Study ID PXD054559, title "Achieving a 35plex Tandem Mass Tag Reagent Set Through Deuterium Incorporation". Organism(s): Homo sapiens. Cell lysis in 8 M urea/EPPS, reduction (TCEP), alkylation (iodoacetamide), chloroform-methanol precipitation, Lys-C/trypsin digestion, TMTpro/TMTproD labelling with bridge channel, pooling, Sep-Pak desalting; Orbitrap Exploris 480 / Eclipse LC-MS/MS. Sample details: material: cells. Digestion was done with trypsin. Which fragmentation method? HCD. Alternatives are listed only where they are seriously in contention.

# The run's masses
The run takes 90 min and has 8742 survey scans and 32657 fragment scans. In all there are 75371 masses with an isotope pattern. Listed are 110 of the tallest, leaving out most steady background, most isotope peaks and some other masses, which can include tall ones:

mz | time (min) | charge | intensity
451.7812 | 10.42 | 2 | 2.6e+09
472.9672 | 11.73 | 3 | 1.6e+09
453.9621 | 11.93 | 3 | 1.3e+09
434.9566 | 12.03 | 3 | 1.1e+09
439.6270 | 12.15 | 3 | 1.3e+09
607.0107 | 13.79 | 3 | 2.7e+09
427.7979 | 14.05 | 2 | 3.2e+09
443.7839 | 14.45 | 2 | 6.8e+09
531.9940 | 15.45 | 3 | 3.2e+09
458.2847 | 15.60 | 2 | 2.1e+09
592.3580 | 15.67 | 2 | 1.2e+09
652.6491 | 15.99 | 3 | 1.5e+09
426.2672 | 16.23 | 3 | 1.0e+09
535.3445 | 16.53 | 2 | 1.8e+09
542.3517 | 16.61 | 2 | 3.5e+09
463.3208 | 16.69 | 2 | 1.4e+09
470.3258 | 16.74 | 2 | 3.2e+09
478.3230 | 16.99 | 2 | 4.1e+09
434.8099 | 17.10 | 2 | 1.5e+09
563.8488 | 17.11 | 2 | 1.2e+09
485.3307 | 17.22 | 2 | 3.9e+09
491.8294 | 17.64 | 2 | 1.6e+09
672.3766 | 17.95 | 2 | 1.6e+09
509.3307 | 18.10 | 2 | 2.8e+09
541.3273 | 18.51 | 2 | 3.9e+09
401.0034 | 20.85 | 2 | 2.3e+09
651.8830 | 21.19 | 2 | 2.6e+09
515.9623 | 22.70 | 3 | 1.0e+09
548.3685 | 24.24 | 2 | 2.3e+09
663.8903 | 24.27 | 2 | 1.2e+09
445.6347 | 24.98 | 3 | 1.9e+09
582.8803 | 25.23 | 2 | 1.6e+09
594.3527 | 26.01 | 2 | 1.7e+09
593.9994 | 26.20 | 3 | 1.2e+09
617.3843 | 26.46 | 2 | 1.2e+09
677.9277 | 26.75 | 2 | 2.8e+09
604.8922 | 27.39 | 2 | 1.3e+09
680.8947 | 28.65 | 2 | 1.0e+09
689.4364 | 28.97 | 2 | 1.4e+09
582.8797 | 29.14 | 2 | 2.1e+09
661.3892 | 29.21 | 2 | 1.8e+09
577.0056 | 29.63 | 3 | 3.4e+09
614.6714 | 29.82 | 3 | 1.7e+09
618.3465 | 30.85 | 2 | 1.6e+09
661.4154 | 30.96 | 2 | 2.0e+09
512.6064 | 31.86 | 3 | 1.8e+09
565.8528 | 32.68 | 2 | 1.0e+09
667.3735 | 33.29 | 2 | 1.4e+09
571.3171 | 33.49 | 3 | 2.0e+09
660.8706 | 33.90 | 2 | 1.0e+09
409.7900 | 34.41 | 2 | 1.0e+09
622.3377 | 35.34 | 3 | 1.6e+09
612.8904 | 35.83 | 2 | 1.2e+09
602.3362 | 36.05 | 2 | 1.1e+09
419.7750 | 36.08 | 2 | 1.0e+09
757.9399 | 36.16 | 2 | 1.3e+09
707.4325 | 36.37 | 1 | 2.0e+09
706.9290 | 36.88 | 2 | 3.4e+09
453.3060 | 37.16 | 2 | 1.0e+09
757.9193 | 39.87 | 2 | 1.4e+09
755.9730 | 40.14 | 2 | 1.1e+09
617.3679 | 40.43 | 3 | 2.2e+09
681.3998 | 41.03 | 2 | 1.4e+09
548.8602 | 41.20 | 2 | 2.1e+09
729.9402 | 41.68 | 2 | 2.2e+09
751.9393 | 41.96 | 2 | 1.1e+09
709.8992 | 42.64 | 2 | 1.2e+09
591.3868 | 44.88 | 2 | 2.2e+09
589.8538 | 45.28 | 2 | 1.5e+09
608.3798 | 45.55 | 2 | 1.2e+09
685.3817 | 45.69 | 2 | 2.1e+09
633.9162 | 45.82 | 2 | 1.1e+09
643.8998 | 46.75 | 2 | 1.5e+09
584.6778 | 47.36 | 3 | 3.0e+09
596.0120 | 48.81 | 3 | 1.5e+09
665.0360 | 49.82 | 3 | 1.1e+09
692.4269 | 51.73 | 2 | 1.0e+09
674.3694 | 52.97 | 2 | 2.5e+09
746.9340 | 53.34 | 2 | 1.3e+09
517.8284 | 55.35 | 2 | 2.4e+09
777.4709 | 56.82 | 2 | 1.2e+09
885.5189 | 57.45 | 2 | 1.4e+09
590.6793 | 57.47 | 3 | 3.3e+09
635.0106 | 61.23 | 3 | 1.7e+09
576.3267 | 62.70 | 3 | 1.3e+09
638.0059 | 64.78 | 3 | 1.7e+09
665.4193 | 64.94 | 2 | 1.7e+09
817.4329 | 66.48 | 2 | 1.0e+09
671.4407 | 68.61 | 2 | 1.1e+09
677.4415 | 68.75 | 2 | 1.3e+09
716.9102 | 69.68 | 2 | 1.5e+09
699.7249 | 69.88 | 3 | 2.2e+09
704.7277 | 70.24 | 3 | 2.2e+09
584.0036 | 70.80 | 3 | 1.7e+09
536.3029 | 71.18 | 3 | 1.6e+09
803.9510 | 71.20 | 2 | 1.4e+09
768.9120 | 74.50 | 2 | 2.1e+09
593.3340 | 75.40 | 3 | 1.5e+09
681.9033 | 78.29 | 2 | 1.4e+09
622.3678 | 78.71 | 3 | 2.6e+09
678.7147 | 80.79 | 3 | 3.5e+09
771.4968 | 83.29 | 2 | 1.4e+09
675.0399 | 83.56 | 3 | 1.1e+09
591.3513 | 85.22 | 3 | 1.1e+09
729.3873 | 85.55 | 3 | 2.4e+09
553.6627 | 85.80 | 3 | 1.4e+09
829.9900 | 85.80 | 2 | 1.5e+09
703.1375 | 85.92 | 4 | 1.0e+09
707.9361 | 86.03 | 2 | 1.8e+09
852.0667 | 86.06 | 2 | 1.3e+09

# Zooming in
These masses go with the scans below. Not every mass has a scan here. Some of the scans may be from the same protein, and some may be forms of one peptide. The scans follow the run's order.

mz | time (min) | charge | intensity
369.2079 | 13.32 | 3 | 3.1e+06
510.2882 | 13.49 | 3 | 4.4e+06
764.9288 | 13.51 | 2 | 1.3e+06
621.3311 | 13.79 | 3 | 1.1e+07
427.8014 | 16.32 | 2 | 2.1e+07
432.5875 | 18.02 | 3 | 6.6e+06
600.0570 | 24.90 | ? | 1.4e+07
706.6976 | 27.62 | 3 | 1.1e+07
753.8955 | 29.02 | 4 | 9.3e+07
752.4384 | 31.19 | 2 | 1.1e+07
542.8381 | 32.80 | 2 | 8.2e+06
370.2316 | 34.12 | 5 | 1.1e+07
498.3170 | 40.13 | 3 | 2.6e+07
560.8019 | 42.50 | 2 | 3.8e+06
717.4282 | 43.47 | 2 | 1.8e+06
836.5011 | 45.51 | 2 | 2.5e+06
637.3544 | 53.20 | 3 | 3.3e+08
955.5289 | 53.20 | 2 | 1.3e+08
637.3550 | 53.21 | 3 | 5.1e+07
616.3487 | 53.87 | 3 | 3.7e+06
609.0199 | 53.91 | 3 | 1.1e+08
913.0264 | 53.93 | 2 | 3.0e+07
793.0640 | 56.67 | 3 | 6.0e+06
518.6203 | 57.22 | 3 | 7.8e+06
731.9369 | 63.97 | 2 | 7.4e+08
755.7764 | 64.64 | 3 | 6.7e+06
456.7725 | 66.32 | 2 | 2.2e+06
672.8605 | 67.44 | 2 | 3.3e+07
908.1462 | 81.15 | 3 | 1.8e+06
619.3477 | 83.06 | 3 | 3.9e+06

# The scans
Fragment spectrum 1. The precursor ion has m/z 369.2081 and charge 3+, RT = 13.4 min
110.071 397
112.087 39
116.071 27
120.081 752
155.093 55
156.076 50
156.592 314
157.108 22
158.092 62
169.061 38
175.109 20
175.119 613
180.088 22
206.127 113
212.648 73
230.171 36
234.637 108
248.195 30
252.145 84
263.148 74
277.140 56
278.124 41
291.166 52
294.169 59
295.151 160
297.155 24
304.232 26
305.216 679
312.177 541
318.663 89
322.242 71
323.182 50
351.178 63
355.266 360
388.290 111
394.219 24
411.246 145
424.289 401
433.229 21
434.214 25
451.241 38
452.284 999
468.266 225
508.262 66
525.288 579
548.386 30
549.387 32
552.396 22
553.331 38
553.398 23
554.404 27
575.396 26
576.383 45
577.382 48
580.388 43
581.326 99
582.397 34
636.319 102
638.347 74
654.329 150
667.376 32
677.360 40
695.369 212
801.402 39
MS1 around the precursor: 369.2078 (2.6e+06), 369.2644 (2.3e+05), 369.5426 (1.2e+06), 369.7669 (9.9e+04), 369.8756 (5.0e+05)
Fragment annotation: y_1 +R = 175.119 | y_2 +H = 312.177 | y_2(2+) = 156.592 | y_3 +V = 411.246 | y_3(2+) = 206.127 | y_4 +G = 468.266 | y_4(2+) = 234.637 | y_5 +G = 525.288 | y_5(2+) = 263.148 | y_6 +E = 654.329 | b_1 +[+304.2071]-F = 452.284 | b_2 +E = 581.326 | b_3 +G = 638.347 | b_4 +G = 695.369 | y_1-H2O = 157.108 | y_1-NH3 = 158.092 | y_2-H2O = 294.169 | y_2-NH3 = 295.151 | y_3-NH3 = 394.219 | y_4-NH3 = 451.241 | y_5-NH3 = 508.262 | y_6-H2O = 636.319 | y_6-H2O(2+) = 318.663 | b_4-H2O = 677.360 | a_1 = 424.289 | a_2 = 553.331 | a_4 = 667.376 | internal-GGVH = 351.178 | immonium H = 110.071 | immonium R-NH3 = 112.087 | immonium F = 120.081 | cleaved tag = 305.216
Best hit: [+304.2071]-FEGGVHR (99%)
Source protein: Peptide chain release factor 1-like, mitochondrial (MTRF1L, Q9UGC7)

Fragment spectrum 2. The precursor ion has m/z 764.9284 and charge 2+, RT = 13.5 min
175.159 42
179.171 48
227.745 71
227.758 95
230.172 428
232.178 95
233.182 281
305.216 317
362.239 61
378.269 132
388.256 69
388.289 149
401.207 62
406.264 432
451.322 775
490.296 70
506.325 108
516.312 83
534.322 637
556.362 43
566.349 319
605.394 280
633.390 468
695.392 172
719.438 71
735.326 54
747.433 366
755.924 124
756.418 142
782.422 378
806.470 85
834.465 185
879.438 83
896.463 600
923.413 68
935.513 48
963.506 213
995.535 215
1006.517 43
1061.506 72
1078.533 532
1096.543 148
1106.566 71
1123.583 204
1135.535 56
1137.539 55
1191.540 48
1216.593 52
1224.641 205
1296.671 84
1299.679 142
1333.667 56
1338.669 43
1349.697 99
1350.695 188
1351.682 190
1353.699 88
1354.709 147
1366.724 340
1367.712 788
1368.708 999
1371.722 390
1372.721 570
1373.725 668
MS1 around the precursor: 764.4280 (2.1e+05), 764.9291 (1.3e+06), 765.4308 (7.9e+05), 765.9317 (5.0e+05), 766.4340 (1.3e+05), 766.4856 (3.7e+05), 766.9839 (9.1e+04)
Fragment annotation: y_1 +K[+304.2071] = 451.322 | y_2 +D = 566.349 | y_3 +E = 695.392 | y_4 +S = 782.422 | y_5 +N = 896.463 | y_6 +V = 995.535 | y_7 +Q = 1123.583 | b_1 +[+304.2071]-T = 406.264 | b_2 +Q = 534.322 | b_3 +V = 633.390 | b_4 +N = 747.433 | b_5 +S = 834.465 | b_6 +E = 963.506 | b_7 +D = 1078.533 | y_5-NH3 = 879.438 | y_7-NH3 = 1106.566 | b_2-H2O = 516.312 | b_7-NH3 = 1061.506 | a_1 = 378.269 | a_2 = 506.325 | a_3 = 605.394 | a_4 = 719.438 | a_5 = 806.470 | a_6 = 935.513 | precursor-H2O(2+) = 755.924 | precursor-NH3(2+) = 756.418 | cleaved tag = 305.216
Best hit: [+304.2071]-TQVNSEDK[+304.2071] (99%)
Source protein: Large ribosomal subunit protein eL8 (RPL7A, P62424)

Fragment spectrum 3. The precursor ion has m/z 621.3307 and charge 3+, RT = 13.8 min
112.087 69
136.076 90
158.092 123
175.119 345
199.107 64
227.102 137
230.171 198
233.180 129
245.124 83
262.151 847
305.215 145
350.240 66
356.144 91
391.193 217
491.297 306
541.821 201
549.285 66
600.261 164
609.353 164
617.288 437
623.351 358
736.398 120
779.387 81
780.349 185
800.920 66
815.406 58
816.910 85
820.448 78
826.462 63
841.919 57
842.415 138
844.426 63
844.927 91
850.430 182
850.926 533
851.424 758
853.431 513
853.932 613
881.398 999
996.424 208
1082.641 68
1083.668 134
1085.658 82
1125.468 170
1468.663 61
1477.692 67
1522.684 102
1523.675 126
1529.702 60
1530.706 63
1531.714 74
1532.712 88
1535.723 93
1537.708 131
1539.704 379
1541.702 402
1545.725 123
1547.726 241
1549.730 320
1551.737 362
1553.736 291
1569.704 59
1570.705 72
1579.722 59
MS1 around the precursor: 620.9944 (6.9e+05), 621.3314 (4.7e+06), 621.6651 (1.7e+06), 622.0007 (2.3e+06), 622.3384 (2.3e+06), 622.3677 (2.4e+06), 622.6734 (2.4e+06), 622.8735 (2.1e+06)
Fragment annotation: y_1 +R = 175.119 | y_2 +S = 262.151 | y_3 +E = 391.193 | y_5 +PE = 617.288 | y_6 +Y = 780.349 | y_7 +T = 881.398 | y_8 +D = 996.424 | y_9 +E = 1125.468 | b_3(2+) +[+304.2071]-K[+304.2071]ED = 491.297 | b_4 +T = 1082.641 | b_4(2+) = 541.821 | b_5(2+) +Y = 623.351 | b_7(2+) +PE = 736.398 | b_8(2+) +E = 800.920 | y_1-NH3 = 158.092 | y_2-NH3 = 245.124 | y_5-NH3 = 600.261 | internal-PEE = 356.144 | immonium R-NH3 = 112.087 | immonium Y = 136.076 | cleaved tag = 305.215
Best hit: [+304.2071]-K[+304.2071]EDTYPEESR (99%)
Source protein: Zinc finger CCCH domain-containing protein 13 (ZC3H13, Q5T200)

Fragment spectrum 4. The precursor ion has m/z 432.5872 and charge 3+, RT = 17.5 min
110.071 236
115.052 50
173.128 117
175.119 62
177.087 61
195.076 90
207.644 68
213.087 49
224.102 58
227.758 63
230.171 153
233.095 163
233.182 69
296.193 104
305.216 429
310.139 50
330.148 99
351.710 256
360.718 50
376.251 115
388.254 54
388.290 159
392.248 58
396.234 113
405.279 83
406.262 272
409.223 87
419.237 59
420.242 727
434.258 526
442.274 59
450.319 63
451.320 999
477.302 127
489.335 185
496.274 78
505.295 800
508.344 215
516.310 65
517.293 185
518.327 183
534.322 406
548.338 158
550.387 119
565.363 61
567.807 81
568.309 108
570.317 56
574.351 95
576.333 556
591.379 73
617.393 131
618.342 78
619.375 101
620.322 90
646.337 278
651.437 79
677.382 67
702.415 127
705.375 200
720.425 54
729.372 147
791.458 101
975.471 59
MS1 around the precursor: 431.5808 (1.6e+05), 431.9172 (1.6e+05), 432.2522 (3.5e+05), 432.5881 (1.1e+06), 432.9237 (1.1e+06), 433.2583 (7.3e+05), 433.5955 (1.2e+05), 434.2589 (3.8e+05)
Fragment annotation: y_1 +K[+304.2071] = 451.320 | y_3 +GE[-18.0106] = 619.375 | y_4 +T = 720.425 | y_4(2+) = 360.718 | y_5 +A = 791.458 | y_5(2+) = 396.234 | b_1 +[+304.2071]-A = 376.251 | b_2 +E = 505.295 | b_3 +A = 576.333 | b_4 +T = 677.382 | y_4-H2O = 702.415 | y_4-H2O(2+) = 351.710 | a_2 = 477.302 | a_3 = 548.338 | cleaved tag = 305.216
Best hit: [+304.2071]-AEATGE[-18.0106]K[+304.2071] (80%); else [+304.2071]-AEAT[-18.0106]GEK[+304.2071] (10%)
Same sequence; the site is what is uncertain.
Source protein: High mobility group protein HMGI-C (HMGA2, P52926)

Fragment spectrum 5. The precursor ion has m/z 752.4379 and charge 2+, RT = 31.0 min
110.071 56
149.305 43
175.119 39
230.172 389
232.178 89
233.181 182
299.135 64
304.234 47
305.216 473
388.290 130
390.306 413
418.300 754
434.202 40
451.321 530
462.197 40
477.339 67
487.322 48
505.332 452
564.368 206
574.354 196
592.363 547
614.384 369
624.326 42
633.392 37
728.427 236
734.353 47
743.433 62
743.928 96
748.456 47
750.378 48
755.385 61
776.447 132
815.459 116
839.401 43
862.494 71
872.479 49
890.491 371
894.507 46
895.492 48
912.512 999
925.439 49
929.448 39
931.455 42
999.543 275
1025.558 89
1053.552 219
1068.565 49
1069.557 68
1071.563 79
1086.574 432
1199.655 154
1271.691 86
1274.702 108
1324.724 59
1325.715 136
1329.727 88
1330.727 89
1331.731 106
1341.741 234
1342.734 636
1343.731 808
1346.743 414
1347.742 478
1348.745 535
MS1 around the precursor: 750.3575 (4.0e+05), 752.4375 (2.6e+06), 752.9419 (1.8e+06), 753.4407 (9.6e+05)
Fragment annotation: y_1 +K[+304.2071] = 451.321 | y_2 +Y = 614.384 | y_3 +N = 728.427 | y_4 +S = 815.459 | y_5 +P = 912.512 | y_6 +S = 999.543 | y_7 +S = 1086.574 | b_1 +[+304.2071]-L = 418.300 | b_2 +S = 505.332 | b_3 +S = 592.363 | b_5 +PS = 776.447 | b_6 +N = 890.491 | b_7 +Y = 1053.552 | y_5-H2O = 894.507 | y_5-NH3 = 895.492 | y_7-H2O = 1068.565 | y_7-NH3 = 1069.557 | b_2-H2O = 487.322 | b_3-H2O = 574.354 | b_6-H2O = 872.479 | a_1 = 390.306 | a_2 = 477.339 | a_3 = 564.368 | a_5 = 748.456 | a_6 = 862.494 | a_7 = 1025.558 | precursor-H2O(2+) = 743.433 | precursor-NH3(2+) = 743.928 | internal-PSN = 299.135 | internal-PSNY = 462.197 | cleaved tag = 305.216
Best hit: [+304.2071]-LSSPSNYK[+304.2071] (99%)
Source protein: Interferon-induced protein with tetratricopeptide repeats 5 (IFIT5, Q13325)

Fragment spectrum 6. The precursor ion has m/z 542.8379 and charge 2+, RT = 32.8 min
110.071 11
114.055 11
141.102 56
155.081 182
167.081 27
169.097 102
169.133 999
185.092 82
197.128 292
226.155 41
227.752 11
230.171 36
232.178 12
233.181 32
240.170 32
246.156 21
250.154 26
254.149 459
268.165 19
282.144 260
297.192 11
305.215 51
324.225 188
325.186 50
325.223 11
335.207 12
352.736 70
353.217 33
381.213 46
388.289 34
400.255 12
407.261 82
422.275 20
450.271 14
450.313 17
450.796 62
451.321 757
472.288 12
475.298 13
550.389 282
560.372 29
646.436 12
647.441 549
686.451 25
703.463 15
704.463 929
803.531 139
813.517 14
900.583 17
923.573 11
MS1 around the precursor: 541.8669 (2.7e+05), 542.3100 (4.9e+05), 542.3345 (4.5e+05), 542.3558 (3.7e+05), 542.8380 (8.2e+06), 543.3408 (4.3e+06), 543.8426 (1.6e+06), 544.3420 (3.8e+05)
Fragment annotation: y_1 +K[+304.2071] = 451.321 | y_2 +V = 550.389 | y_3 +P = 647.441 | y_4 +G = 704.463 | y_4(2+) = 352.736 | y_5 +V = 803.531 | y_6 +P = 900.583 | y_6(2+) = 450.796 | b_1 +[+42.0106]-A = 114.055 | b_2 +A = 185.092 | b_3 +P = 282.144 | b_4 +V = 381.213 | y_4-H2O = 686.451 | b_2-H2O = 167.081 | a_3 = 254.149 | a_4 = 353.217 | internal-AP-CO = 141.102 | internal-GP = 155.081 | internal-AP = 169.097 | internal-PV-CO = 169.133 | internal-PV = 197.128 | internal-APV = 268.165 | internal-APVG = 325.186 | internal-PVGPV = 450.271 | cleaved tag = 305.215
Best hit: [+42.0106]-AAPVGPVK[+304.2071] (99%)
Source protein: Probable ATP-dependent RNA helicase DHX35 (DHX35, Q9H5Z1)

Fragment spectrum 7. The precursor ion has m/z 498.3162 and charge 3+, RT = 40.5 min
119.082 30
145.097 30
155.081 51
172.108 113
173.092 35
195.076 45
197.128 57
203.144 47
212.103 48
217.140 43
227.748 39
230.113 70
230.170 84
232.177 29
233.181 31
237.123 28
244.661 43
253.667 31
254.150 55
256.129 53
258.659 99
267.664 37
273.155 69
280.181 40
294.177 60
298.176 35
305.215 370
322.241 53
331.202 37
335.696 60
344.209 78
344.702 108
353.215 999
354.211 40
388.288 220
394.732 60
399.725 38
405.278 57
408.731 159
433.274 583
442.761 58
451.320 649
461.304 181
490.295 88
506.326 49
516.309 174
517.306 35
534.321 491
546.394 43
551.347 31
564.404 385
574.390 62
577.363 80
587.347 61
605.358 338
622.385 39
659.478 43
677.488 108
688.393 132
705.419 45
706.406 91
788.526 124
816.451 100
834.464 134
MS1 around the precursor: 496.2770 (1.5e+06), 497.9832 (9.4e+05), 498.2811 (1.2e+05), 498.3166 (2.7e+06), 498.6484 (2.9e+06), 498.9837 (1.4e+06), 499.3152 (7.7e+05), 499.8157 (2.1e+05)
Fragment annotation: no ion series assigned
Best hit: unassigned

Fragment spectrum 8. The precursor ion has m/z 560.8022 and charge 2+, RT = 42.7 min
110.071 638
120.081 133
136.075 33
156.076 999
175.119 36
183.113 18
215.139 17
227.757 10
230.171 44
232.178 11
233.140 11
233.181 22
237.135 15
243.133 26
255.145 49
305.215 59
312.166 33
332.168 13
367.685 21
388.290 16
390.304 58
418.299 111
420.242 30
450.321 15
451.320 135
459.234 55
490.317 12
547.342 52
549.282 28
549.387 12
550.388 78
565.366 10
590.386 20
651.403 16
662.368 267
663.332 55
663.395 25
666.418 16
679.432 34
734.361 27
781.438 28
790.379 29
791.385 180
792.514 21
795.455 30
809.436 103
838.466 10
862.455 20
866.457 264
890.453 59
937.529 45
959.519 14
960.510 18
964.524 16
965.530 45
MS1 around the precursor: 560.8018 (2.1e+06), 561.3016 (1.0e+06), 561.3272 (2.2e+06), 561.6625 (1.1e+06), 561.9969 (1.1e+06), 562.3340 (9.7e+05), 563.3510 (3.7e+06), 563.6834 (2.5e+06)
Fragment annotation: y_1 +H = 156.076 | y_2 +V = 255.145 | y_3 +G = 312.166 | y_4 +F = 459.234 | b_1 +[+304.2071]-I = 418.299 | b_2 +E = 547.342 | b_3 +D = 662.368 | b_4 +F = 809.436 | b_5 +G = 866.457 | b_6 +V = 965.530 | y_2-H2O = 237.135 | a_1 = 390.304 | a_4 = 781.438 | a_5 = 838.466 | a_6 = 937.529 | immonium H = 110.071 | immonium F = 120.081 | cleaved tag = 305.215
Best hit: [+304.2071]-IEDFGVH (98%)
Source protein: COP9 signalosome complex subunit 5 (COPS5, Q92905)

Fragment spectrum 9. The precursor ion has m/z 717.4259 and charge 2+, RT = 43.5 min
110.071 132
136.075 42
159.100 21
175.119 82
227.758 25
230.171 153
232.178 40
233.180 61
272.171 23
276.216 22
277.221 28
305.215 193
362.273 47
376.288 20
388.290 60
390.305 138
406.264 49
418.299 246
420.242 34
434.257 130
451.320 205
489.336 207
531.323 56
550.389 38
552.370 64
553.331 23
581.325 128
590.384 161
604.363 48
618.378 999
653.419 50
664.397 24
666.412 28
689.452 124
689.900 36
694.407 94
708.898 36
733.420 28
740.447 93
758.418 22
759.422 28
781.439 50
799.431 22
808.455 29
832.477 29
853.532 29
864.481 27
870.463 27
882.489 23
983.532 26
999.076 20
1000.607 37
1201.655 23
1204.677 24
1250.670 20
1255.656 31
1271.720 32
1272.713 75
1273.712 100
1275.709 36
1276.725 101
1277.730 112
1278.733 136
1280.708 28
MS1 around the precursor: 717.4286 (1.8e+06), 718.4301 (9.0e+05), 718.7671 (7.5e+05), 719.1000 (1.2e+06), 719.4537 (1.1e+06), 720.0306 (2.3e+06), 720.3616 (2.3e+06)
Fragment annotation: y_1 +K[+304.2071] = 451.320 | y_2 +T = 552.370 | y_3 +T = 653.419 | y_4 +S = 740.447 | y_5 +L = 853.532 | y_6 +F = 1000.607 | b_1 +[+304.2071]-E = 434.257 | b_2 +F = 581.325 | b_3 +L = 694.407 | b_4 +S = 781.439 | b_5 +T = 882.489 | b_6 +T = 983.532 | b_5-H2O = 864.481 | a_1 = 406.264 | a_2 = 553.331 | a_3 = 666.412 | cleaved tag = 305.215
Best hit: [+304.2071]-EFLSTTK[+304.2071] (99%)
Source protein: Rho GTPase-activating protein 5 (ARHGAP5, Q13017)

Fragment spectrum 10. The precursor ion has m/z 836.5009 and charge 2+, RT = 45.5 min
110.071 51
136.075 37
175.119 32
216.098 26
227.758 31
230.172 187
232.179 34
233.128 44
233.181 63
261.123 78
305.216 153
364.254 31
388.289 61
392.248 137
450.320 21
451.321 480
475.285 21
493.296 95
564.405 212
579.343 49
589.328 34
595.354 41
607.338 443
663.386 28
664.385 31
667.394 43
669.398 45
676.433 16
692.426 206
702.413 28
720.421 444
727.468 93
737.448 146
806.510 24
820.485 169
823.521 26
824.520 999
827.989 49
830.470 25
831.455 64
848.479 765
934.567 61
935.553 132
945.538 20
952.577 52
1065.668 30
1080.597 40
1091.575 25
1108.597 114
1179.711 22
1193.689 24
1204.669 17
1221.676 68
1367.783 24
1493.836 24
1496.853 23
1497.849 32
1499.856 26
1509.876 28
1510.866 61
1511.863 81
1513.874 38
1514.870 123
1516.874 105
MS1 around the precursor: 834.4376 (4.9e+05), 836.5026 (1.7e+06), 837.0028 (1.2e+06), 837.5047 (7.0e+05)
Fragment annotation: y_1 +K[+304.2071] = 451.321 | y_2 +I = 564.405 | y_3 +Y = 727.468 | y_4 +P = 824.520 | y_5 +Q = 952.577 | y_6 +L = 1065.668 | y_7 +N = 1179.711 | b_1 +[+304.2071]-S = 392.248 | b_2 +T = 493.296 | b_3 +N = 607.338 | b_4 +L = 720.421 | b_5 +Q = 848.479 | b_6 +P = 945.538 | b_7 +Y = 1108.597 | b_8 +I = 1221.676 | y_4-H2O = 806.510 | y_5-NH3 = 935.553 | b_2-H2O = 475.285 | b_3-H2O = 589.328 | b_4-H2O = 702.413 | b_5-H2O = 830.470 | b_5-NH3 = 831.455 | b_7-NH3 = 1091.575 | a_1 = 364.254 | a_3 = 579.343 | a_4 = 692.426 | a_5 = 820.485 | a_7 = 1080.597 | a_8 = 1193.689 | precursor-NH3(2+) = 827.989 | internal-TN = 216.098 | internal-PY-CO = 233.128 | internal-PY = 261.123 | immonium Y = 136.075 | cleaved tag = 305.216
Best hit: [+304.2071]-STNLQPYIK[+304.2071] (99%)
Source protein: Rho GTPase-activating protein 5 (ARHGAP5, Q13017)

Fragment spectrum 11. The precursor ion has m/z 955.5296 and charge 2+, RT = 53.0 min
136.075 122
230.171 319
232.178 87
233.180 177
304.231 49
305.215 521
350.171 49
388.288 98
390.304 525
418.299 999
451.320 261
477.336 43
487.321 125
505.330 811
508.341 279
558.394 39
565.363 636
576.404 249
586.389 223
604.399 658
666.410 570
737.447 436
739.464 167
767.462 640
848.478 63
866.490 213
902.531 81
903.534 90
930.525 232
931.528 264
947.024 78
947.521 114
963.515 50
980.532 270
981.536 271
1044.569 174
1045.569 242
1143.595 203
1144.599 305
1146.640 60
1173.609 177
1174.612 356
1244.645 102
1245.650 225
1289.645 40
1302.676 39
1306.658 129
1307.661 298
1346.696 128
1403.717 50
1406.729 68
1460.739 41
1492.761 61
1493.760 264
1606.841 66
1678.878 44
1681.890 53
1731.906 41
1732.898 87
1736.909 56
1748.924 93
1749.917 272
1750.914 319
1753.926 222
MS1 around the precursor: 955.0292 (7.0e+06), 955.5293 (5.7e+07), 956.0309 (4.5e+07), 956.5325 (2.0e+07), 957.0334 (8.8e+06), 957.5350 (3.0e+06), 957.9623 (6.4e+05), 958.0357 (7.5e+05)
Fragment annotation: y_1 +K[+304.2071] = 451.320 | y_2 +G = 508.341 | y_3 +G = 565.363 | y_4 +T = 666.410 | y_5 +A = 737.447 | y_6 +E = 866.490 | y_7 +N = 980.532 | y_8 +Y = 1143.595 | y_9 +Y = 1306.658 | y_11 +SV = 1492.761 | b_1 +[+304.2071]-I = 418.299 | b_2 +S = 505.330 | b_3 +V = 604.399 | b_4 +Y = 767.462 | b_5 +Y = 930.525 | b_6 +N = 1044.569 | b_7 +E = 1173.609 | b_8 +A = 1244.645 | y_6-H2O = 848.478 | y_7-NH3 = 963.515 | b_2-H2O = 487.321 | b_3-H2O = 586.389 | a_1 = 390.304 | a_2 = 477.336 | a_3 = 576.404 | a_4 = 739.464 | a_5 = 902.531 | precursor-NH3(2+) = 947.024 | internal-SVY = 350.171 | immonium Y = 136.075 | cleaved tag = 305.215 | a_5+i = 903.534 | b_5+i = 931.528 | precursor-NH3(2+)+i = 947.521 | y_7+i = 981.536
Best hit: [+304.2071]-ISVYYNEATGGK[+304.2071] (99%)
Source protein: Tubulin beta chain (TUBB, P07437)

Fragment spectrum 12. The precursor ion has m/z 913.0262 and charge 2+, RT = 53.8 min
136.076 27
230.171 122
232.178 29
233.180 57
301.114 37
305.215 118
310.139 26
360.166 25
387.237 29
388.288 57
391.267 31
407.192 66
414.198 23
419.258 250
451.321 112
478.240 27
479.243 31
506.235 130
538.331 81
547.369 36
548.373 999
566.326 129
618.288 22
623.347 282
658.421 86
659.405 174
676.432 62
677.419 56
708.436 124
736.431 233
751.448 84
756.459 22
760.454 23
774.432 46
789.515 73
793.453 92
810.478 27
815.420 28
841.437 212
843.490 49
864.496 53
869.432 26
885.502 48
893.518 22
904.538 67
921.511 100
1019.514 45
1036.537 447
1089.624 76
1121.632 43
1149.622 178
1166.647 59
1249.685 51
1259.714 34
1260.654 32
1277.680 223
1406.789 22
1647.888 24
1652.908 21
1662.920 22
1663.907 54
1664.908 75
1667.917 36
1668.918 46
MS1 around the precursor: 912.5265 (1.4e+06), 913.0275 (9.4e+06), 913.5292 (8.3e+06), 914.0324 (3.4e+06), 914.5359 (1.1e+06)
Fragment annotation: y_1 +K[+304.2071] = 451.321 | y_2 +P = 548.373 | y_3 +Q = 676.432 | y_4 +I = 789.515 | y_5 +D = 904.538 | y_7 +GQ = 1089.624 | y_10 +FGI = 1406.789 | b_1 +[+304.2071]-N = 419.258 | b_2 +F = 566.326 | b_3 +G = 623.347 | b_4 +I = 736.431 | b_5 +G = 793.453 | b_6 +Q = 921.511 | b_7 +D = 1036.537 | b_8 +I = 1149.622 | b_9 +Q = 1277.680 | y_3-H2O = 658.421 | y_3-NH3 = 659.405 | b_7-NH3 = 1019.514 | b_9-NH3 = 1260.654 | a_1 = 391.267 | a_2 = 538.331 | a_4 = 708.436 | a_6 = 893.518 | a_8 = 1121.632 | a_9 = 1249.685 | internal-GQD = 301.114 | internal-IGQD = 414.198 | cleaved tag = 305.215
Best hit: [+304.2071]-NFGIGQDIQPK[+304.2071] (99%)
Source protein: Large ribosomal subunit protein eL8 (RPL7A, P62424)

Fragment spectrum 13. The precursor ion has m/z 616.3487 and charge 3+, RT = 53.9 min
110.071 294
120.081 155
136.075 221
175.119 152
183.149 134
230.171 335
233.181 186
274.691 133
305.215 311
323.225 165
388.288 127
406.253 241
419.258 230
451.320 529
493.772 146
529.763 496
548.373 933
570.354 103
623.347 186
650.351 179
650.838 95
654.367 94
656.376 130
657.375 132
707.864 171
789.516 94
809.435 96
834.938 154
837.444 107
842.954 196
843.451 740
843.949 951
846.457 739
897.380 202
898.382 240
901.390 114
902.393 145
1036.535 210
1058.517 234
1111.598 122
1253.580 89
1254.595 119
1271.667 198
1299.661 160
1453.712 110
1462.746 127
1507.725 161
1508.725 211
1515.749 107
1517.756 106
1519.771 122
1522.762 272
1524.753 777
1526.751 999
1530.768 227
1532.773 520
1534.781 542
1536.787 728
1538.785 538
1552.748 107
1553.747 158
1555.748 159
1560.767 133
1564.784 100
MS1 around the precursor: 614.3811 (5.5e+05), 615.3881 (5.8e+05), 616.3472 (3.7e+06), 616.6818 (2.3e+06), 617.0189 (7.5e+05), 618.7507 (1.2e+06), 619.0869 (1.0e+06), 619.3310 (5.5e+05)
Relative to scan 12, the neutral mass is about 21.99 Da heavier. Recurring here: that scan's b_1, b_3, y_1, y_2 and y_4. Moved by the same mass: scan 12's b_7 to 1058.517, b_9 to 1299.661, y_7 to 1111.598.
Fragment annotation: y_1 +K[+304.2071] = 451.320 | y_2 +P = 548.373 | y_2(2+) = 274.691 | y_4 +IQ = 789.516 | y_7 +GQD[+21.9819] = 1111.598 | b_1 +[+304.2071]-N = 419.258 | b_3 +FG = 623.347 | b_7 = 1058.517 | b_9 +IQ = 1299.661 | a_9 = 1271.667 | immonium F = 120.081 | cleaved tag = 305.215
Best hit: [+304.2071]-NFGIGQDIQPK[+304.2071], carrying a sodium ion in place of a proton (+21.982 Da) at an undetermined site (90%)
Source protein: Large ribosomal subunit protein eL8 (RPL7A, P62424)

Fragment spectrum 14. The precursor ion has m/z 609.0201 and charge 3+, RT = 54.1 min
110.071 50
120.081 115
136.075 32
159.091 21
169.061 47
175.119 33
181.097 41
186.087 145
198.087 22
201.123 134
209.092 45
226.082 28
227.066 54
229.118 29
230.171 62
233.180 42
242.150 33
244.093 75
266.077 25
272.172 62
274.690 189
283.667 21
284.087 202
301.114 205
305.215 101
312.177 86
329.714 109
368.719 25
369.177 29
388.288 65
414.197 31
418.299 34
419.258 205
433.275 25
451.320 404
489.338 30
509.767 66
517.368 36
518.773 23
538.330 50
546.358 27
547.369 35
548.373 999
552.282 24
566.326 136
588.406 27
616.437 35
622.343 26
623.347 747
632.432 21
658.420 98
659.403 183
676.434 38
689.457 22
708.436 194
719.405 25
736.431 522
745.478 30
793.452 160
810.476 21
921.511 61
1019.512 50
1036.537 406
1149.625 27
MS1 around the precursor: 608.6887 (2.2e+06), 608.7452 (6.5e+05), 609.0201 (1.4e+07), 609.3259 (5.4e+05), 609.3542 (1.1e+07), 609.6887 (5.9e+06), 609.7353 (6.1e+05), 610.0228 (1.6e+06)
The same neutral mass as scan 12, at another charge and at about the same time. The peaks in common include that scan's b_4, b_5, b_6, b_7, b_8, y_1, y_2 and y_3.
Fragment annotation: y_1 +K[+304.2071] = 451.320 | y_2 +P = 548.373 | y_2(2+) = 274.690 | y_3 +Q = 676.434 | b_1 +[+304.2071]-N = 419.258 | b_2 +F = 566.326 | b_3 +G = 623.347 | b_4 +I = 736.431 | b_5 +G = 793.452 | b_6 +Q = 921.511 | b_7 +D = 1036.537 | b_8 +I = 1149.625 | y_3-H2O = 658.420 | y_3-NH3 = 659.403 | b_4-NH3 = 719.405 | b_7-NH3 = 1019.512 | a_2 = 538.330 | a_4 = 708.436 | internal-GQ = 186.087 | internal-DI-CO = 201.123 | internal-DI = 229.118 | internal-IQ = 242.150 | internal-QD = 244.093 | internal-GQD = 301.114 | internal-IGQD = 414.197 | immonium F = 120.081 | cleaved tag = 305.215
Best hit: [+304.2071]-NFGIGQDIQPK[+304.2071] (99%)
Source protein: Large ribosomal subunit protein eL8 (RPL7A, P62424)

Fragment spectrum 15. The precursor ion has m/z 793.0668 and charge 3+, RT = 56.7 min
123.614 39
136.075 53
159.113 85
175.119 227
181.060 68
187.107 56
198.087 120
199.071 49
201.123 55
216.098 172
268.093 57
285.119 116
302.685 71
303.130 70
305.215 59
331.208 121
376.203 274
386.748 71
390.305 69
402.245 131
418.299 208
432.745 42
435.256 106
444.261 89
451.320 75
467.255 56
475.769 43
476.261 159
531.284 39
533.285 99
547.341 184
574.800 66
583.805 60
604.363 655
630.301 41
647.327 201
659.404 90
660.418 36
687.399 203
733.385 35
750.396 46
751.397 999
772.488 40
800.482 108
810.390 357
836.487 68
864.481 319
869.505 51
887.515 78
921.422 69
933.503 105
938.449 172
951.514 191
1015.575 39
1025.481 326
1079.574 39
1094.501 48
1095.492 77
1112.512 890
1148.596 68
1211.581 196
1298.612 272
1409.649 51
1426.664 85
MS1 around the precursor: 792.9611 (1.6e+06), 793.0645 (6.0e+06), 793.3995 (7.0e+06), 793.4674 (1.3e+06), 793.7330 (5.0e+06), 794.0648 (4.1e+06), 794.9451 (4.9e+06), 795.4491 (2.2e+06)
Fragment annotation: y_1 +R = 175.119 | y_3 +GV = 331.208 | y_4 +A = 402.245 | y_5 +M = 533.285 | y_6 +N = 647.327 | y_7 +Y = 810.390 | y_8 +Q = 938.449 | y_9 +S = 1025.481 | y_10 +S = 1112.512 | y_11 +V = 1211.581 | y_12 +S = 1298.612 | y_13 +Q = 1426.664 | b_1 +[+304.2071]-L = 418.299 | b_2 +E = 547.341 | b_3 +G = 604.363 | b_4 +M[+15.9949] = 751.397 | b_5 +L = 864.481 | b_6 +S = 951.514 | b_7 +Q = 1079.574 | y_6-NH3 = 630.301 | y_8-NH3 = 921.422 | y_10-H2O = 1094.501 | y_10-NH3 = 1095.492 | y_13-NH3 = 1409.649 | b_4-CH4SO = 687.399 | b_4-H2O = 733.385 | b_5-CH4SO = 800.482 | b_6-CH4SO = 887.515 | b_6-H2O = 933.503 | b_7-CH4SO = 1015.575 | b_8-H2O = 1148.596 | a_1 = 390.305 | a_5 = 836.487 | internal-SV-CO = 159.113 | internal-SV = 187.107 | internal-SQ-H2O = 198.087 | internal-LS = 201.123 | internal-SQ = 216.098 | internal-SQS-H2O = 285.119 | internal-SQS = 303.130 | immonium Y = 136.075 | cleaved tag = 305.215
Best hit: [+304.2071]-LEGM[+15.9949]LSQSVSSQYNMAGVR (99%)
Source protein: Methylosome subunit pICln (CLNS1A, P54105)

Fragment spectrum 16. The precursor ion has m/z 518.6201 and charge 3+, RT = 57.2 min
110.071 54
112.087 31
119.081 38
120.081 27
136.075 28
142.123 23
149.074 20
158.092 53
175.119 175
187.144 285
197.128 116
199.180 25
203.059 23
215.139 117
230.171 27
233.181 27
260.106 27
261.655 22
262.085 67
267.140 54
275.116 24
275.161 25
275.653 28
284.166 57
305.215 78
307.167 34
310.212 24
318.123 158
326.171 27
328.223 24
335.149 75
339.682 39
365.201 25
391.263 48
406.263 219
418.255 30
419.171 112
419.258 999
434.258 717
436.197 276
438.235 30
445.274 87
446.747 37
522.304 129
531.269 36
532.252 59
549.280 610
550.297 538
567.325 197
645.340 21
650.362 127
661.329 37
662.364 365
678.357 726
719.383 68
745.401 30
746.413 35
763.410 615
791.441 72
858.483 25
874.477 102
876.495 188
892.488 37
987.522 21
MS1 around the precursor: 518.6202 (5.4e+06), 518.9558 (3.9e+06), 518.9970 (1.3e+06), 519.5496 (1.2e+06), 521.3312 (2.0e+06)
Fragment annotation: y_1 +R = 175.119 | y_2 +C[+57.0215] = 335.149 | y_3 +T = 436.197 | y_4 +L = 549.280 | y_5 +I = 662.364 | y_6 +T = 763.410 | y_7 +I = 876.495 | b_1 +[+304.2071]-N = 419.258 | b_2 +M = 550.297 | b_3 +Q = 678.357 | b_4 +I = 791.441 | b_5 +T = 892.488 | y_1-NH3 = 158.092 | y_2-NH3 = 318.123 | y_3-NH3 = 419.171 | y_4-H2O = 531.269 | y_4-NH3 = 532.252 | y_5-NH3 = 645.340 | y_6-H2O = 745.401 | y_7-H2O = 858.483 | y_8-NH3 = 987.522 | b_3-NH3 = 661.329 | b_5-H2O = 874.477 | a_1 = 391.263 | a_2 = 522.304 | a_3 = 650.362 | internal-IT-CO = 187.144 | internal-IT-H2O = 197.128 | internal-IT = 215.139 | internal-MQ = 260.106 | internal-TC[+57.0215] = 262.085 | internal-ITI-H2O = 310.212 | internal-ITI = 328.223 | immonium R-NH3 = 112.087 | cleaved tag = 305.215
Best hit: [+304.2071]-NMQITILTC[+57.0215]R (99%)
Source protein: Proteasome assembly chaperone 1 (PSMG1, O95456)

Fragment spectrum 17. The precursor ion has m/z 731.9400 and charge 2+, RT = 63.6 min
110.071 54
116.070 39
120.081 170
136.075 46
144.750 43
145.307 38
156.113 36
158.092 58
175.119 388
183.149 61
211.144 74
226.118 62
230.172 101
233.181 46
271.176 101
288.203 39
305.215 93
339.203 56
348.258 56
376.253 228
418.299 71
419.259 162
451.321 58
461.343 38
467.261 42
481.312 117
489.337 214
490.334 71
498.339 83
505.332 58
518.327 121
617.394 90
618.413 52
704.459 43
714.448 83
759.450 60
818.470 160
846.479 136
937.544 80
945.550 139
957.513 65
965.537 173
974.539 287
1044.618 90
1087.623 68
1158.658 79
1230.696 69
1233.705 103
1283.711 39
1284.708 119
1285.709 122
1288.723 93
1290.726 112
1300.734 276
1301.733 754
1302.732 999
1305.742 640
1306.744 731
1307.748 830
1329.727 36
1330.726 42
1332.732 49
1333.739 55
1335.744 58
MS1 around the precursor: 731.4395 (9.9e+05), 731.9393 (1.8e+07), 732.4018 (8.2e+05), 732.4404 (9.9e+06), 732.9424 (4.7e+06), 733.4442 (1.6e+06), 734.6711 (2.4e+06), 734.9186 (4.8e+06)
Fragment annotation: y_1 +R = 175.119 | y_2 +I = 288.203 | y_4 +PI = 498.339 | y_7 +GGF = 759.450 | y_8 +S = 846.479 | y_9 +V = 945.550 | y_10 +V = 1044.618 | b_1 +[+304.2071]-N = 419.259 | b_2 +V = 518.327 | b_3 +V = 617.394 | b_6 +SGG = 818.470 | b_7 +F = 965.537 | y_1-NH3 = 158.092 | y_2-NH3 = 271.176 | y_4-NH3 = 481.312 | a_2 = 490.334 | a_7 = 937.544 | immonium F = 120.081 | cleaved tag = 305.215
Best hit: [+304.2071]-NVVSGGFPIIR (99%)
Source protein: F-box only protein 3 (FBXO3, Q9UK99)

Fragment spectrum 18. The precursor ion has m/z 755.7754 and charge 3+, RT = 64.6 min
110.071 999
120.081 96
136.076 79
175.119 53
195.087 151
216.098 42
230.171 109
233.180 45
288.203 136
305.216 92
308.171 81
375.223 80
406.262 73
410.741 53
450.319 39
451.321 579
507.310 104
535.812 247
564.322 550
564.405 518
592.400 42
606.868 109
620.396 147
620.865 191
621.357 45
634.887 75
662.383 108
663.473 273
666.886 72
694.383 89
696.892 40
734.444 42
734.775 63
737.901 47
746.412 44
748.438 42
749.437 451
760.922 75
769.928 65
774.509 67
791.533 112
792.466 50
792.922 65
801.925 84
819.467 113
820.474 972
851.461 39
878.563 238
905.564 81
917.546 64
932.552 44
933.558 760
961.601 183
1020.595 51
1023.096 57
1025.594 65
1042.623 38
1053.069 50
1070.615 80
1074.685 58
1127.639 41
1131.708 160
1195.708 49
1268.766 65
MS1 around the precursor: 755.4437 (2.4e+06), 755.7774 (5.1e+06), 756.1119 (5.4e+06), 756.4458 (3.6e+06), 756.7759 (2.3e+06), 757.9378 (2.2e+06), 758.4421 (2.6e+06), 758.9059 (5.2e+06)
Fragment annotation: y_1 +K[+304.2071] = 451.321 | y_2 +I = 564.405 | y_3 +V = 663.473 | y_4 +Q = 791.533 | y_5 +S = 878.563 | y_6 +M[+15.9949] = 1025.594 | y_8 +GL = 1195.708 | y_9(2+) +H = 666.886 | b_1 +[+304.2071]-T = 406.262 | b_2 +T = 507.310 | b_3 +I = 620.396 | b_4 +E = 749.437 | b_5 +A = 820.474 | b_6 +I = 933.558 | b_7 +H = 1070.615 | b_7(2+) = 535.812 | b_8 +G = 1127.639 | b_8(2+) = 564.322 | b_9(2+) +L = 620.865 | b_10(2+) +M[+15.9949] = 694.383 | b_11(2+) +S = 737.901 | b_12(2+) +Q = 801.925 | b_13(2+) +V = 851.461 | y_4-NH3 = 774.509 | y_6-CH4SO = 961.601 | y_7-CH4SO = 1074.685 | y_8-CH4SO = 1131.708 | y_9-CH4SO = 1268.766 | y_9-CH4SO(2+) = 634.887 | b_12-H2O(2+) = 792.922 | a_3 = 592.400 | a_6 = 905.564 | a_7 = 1042.623 | precursor-CH4SO(3+) = 734.444 | internal-HG = 195.087 | internal-SQ = 216.098 | internal-IHG = 308.171 | immonium H = 110.071 | cleaved tag = 305.216 | precursor-CH4SO(3+)+i = 734.775
Best hit: [+304.2071]-TTIEAIHGLM[+15.9949]SQVIK[+304.2071] (99%)
Source protein: COP9 signalosome complex subunit 5 (COPS5, Q92905)

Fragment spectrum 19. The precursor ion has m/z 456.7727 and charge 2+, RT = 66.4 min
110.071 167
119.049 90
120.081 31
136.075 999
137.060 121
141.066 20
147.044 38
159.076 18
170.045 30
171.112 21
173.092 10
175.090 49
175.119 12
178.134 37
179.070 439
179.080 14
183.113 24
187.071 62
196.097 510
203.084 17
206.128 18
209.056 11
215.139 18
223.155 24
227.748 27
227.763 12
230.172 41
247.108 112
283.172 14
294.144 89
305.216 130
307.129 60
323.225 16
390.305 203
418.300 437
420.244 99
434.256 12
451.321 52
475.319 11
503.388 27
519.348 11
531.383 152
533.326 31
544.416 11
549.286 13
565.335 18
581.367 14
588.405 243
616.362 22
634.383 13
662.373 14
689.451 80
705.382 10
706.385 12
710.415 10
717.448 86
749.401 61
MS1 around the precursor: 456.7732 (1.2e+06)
Fragment annotation: no ion series assigned
Best hit: no reliable match

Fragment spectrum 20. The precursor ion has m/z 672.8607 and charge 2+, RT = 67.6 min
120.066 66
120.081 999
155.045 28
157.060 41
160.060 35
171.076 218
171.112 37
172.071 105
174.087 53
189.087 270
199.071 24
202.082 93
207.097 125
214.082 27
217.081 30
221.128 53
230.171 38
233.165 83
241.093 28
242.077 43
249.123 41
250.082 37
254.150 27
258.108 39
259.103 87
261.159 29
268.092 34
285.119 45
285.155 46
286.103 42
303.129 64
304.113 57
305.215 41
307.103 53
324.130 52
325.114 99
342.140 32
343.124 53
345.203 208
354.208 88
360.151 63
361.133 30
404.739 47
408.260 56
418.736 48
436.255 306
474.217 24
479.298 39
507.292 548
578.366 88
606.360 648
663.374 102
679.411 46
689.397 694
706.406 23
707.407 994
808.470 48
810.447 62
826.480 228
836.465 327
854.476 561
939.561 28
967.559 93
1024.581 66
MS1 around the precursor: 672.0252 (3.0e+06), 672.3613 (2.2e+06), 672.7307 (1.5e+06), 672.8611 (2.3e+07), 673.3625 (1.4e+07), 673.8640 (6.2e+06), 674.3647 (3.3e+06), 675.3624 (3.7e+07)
Fragment annotation: y_1 +T = 120.066 | y_2 +S = 207.097 | b_1 +[+304.2071]-M = 436.255 | b_2 +A = 507.292 | b_3 +V = 606.360 | b_4 +T = 707.407 | b_5 +F = 854.476 | b_6 +I = 967.559 | b_7 +G = 1024.581 | y_2-H2O = 189.087 | y_3-H2O = 303.129 | y_3-NH3 = 304.113 | y_4-H2O = 360.151 | y_4-NH3 = 361.133 | y_5-NH3 = 474.217 | b_4-H2O = 689.397 | b_5-H2O = 836.465 | a_1 = 408.260 | a_2 = 479.298 | a_3 = 578.366 | a_4 = 679.411 | a_5 = 826.480 | a_6 = 939.561 | internal-AV = 171.112 | internal-GN = 172.071 | internal-NS-CO = 174.087 | internal-NS = 202.082 | internal-TF-CO = 221.128 | internal-FI-CO = 233.165 | internal-GNS-H2O = 241.093 | internal-TF = 249.123 | internal-GNS = 259.103 | internal-FI = 261.159 | internal-IGN = 285.155 | immonium F = 120.081 | cleaved tag = 305.215
Best hit: [+304.2071]-MAVTFIGNST (99%)
Source protein: Tubulin beta chain (TUBB, P07437)

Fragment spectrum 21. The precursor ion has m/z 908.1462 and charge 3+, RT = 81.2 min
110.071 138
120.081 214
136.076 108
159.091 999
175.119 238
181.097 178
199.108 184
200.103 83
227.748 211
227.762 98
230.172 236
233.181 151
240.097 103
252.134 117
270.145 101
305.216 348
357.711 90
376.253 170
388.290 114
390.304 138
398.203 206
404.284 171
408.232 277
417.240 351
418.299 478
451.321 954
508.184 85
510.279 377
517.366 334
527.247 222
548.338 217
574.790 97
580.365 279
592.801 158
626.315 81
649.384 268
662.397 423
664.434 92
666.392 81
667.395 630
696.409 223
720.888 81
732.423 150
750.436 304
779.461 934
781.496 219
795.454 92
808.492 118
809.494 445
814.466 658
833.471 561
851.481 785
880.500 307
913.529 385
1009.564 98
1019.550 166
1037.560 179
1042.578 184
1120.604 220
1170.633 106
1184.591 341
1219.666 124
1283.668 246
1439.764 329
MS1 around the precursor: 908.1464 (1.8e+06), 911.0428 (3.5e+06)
Fragment annotation: y_1 +K[+304.2071] = 451.321 | y_2 +E = 580.365 | y_3 +S = 667.395 | y_4 +F = 814.466 | y_5 +V = 913.529 | y_6 +E = 1042.578 | y_7 +Q = 1170.633 | y_10 +PTA = 1439.764 | b_1 +[+304.2071]-A = 376.253 | b_3 +TA = 548.338 | b_4 +T = 649.384 | b_5 +T = 750.436 | b_6 +T = 851.481 | b_7 +W = 1037.560 | b_8 +M[+15.9949] = 1184.591 | b_9 +V = 1283.668 | b_5-H2O = 732.423 | b_6-H2O = 833.471 | b_7-H2O = 1019.550 | b_8-CH4SO = 1120.604 | b_9-CH4SO = 1219.666 | a_7 = 1009.564 | internal-PT-H2O = 181.097 | internal-PT = 199.108 | internal-AQ = 200.103 | internal-PTA-H2O = 252.134 | internal-PTA = 270.145 | internal-PTAQ = 398.203 | internal-PTAQE = 527.247 | internal-PTAQEV = 626.315 | immonium F = 120.081 | immonium W = 159.091 | cleaved tag = 305.216
Best hit: [+304.2071]-ATATTTWM[+15.9949]VPTAQEVFSEK[+304.2071] (99%)
Source protein: Isoform 2 of Lethal(3)malignant brain tumor-like protein 3 (L3MBTL3, Q96JM7-2)

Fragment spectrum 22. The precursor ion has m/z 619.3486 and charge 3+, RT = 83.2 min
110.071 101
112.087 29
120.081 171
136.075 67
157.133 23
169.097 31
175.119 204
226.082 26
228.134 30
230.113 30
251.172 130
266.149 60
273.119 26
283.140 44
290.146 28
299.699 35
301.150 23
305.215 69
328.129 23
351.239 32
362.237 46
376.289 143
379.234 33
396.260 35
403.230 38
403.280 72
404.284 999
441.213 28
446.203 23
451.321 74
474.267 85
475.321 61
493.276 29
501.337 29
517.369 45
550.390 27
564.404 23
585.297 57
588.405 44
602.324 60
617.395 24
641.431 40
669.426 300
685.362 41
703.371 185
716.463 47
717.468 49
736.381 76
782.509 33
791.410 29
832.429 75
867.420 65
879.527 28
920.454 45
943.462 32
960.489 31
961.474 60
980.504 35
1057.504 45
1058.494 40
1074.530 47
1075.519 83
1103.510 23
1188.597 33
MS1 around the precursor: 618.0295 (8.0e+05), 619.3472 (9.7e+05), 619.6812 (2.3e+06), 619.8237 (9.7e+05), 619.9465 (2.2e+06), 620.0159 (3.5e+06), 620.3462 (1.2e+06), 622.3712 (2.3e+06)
Fragment annotation: y_1 +R = 175.119 | y_2 +D = 290.146 | y_3 +L = 403.230 | y_4 +A = 474.267 | y_5 +Q = 602.324 | y_6 +T[-18.0106] = 685.362 | y_7 +F = 832.429 | y_8 +Q = 960.489 | y_9 +N = 1074.530 | b_1 +[+304.2071]-V = 404.284 | b_2 +P = 501.337 | b_4 +PA = 669.426 | b_5 +I = 782.509 | y_2-NH3 = 273.119 | y_5-NH3 = 585.297 | y_8-NH3 = 943.462 | y_9-NH3 = 1057.504 | b_6-NH3 = 879.527 | a_1 = 376.289 | a_4 = 641.431 | internal-PA = 169.097 | internal-IN = 228.134 | internal-PPA = 266.149 | internal-T[-18.0106]QA = 283.140 | internal-PPAI = 379.234 | internal-PPAIN = 493.276 | immonium R-NH3 = 112.087 | immonium F = 120.081 | cleaved tag = 305.215
Best hit: [+304.2071]-VPPAINQFT[-18.0106]QALDR (80%); else another sequence or form (20%)
Source protein: Large ribosomal subunit protein eL8 (RPL7A, P62424), if the peptide is right

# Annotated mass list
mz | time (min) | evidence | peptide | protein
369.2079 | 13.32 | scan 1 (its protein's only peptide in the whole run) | [+304.2071]-FEGGVHR | MTRF1L (rests on one peptide)
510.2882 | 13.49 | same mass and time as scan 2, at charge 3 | [+304.2071]-TQVNSEDK[+304.2071] | RPL7A
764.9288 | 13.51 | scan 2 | [+304.2071]-TQVNSEDK[+304.2071] | RPL7A
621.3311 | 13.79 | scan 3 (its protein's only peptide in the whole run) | [+304.2071]-K[+304.2071]EDTYPEESR | ZC3H13 (rests on one peptide)
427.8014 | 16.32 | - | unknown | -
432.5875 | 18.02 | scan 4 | [+304.2071]-AEATGE[-18.0106]K[+304.2071] (site uncertain) | HMGA2
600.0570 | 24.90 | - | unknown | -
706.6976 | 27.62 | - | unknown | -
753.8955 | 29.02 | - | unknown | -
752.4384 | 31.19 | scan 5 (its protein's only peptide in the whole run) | [+304.2071]-LSSPSNYK[+304.2071] | IFIT5 (rests on one peptide)
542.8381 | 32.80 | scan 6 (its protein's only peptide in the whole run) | [+42.0106]-AAPVGPVK[+304.2071] | DHX35 (rests on one peptide)
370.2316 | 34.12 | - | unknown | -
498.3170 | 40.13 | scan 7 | unknown | -
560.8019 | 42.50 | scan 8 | [+304.2071]-IEDFGVH | COPS5
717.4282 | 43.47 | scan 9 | [+304.2071]-EFLSTTK[+304.2071] | ARHGAP5
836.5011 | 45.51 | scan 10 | [+304.2071]-STNLQPYIK[+304.2071] | ARHGAP5
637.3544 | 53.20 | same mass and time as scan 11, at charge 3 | [+304.2071]-ISVYYNEATGGK[+304.2071] | TUBB
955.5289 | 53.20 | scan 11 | [+304.2071]-ISVYYNEATGGK[+304.2071] | TUBB
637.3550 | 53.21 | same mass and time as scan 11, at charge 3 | [+304.2071]-ISVYYNEATGGK[+304.2071] | TUBB
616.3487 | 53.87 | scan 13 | [+304.2071]-NFGIGQDIQPK[+304.2071] + a sodium ion in place of a proton (+21.982 Da) (site open) | RPL7A
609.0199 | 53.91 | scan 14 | [+304.2071]-NFGIGQDIQPK[+304.2071] | RPL7A
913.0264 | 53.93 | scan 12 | [+304.2071]-NFGIGQDIQPK[+304.2071] | RPL7A
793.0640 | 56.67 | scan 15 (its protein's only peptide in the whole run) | [+304.2071]-LEGM[+15.9949]LSQSVSSQYNMAGVR | CLNS1A (rests on one peptide)
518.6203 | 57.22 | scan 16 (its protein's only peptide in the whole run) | [+304.2071]-NMQITILTC[+57.0215]R | PSMG1 (rests on one peptide)
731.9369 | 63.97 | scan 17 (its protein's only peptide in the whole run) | [+304.2071]-NVVSGGFPIIR | FBXO3 (rests on one peptide)
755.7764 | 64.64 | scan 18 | [+304.2071]-TTIEAIHGLM[+15.9949]SQVIK[+304.2071] | COPS5
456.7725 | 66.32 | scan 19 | unknown | -
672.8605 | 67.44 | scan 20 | [+304.2071]-MAVTFIGNST | TUBB
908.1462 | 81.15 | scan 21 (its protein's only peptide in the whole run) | [+304.2071]-ATATTTWM[+15.9949]VPTAQEVFSEK[+304.2071] | L3MBTL3 (rests on one peptide)
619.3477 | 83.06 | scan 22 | [+304.2071]-VPPAINQFT[-18.0106]QALDR (uncertain) | RPL7A, if the peptide is right

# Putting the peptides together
- Scans 2, 12, 13 and 14: 2 peptides of Large ribosomal subunit protein eL8 (RPL7A, P62424). These scans cover residues 38-48 and 205-212 of its 266 residues. Scan 22 may belong here too.
- Scans 8 and 18: 2 peptides of COP9 signalosome complex subunit 5 (COPS5, Q92905). These scans cover residues 211-217 and 310-324 of its 334 residues.
- Scans 9 and 10: 2 peptides of Rho GTPase-activating protein 5 (ARHGAP5, Q13017). These scans cover residues 109-117 and 1426-1432 of its 1502 residues.
- Scans 11 and 20: 2 peptides of Tubulin beta chain (TUBB, P07437). These scans cover residues 47-58 and 363-372 of its 444 residues.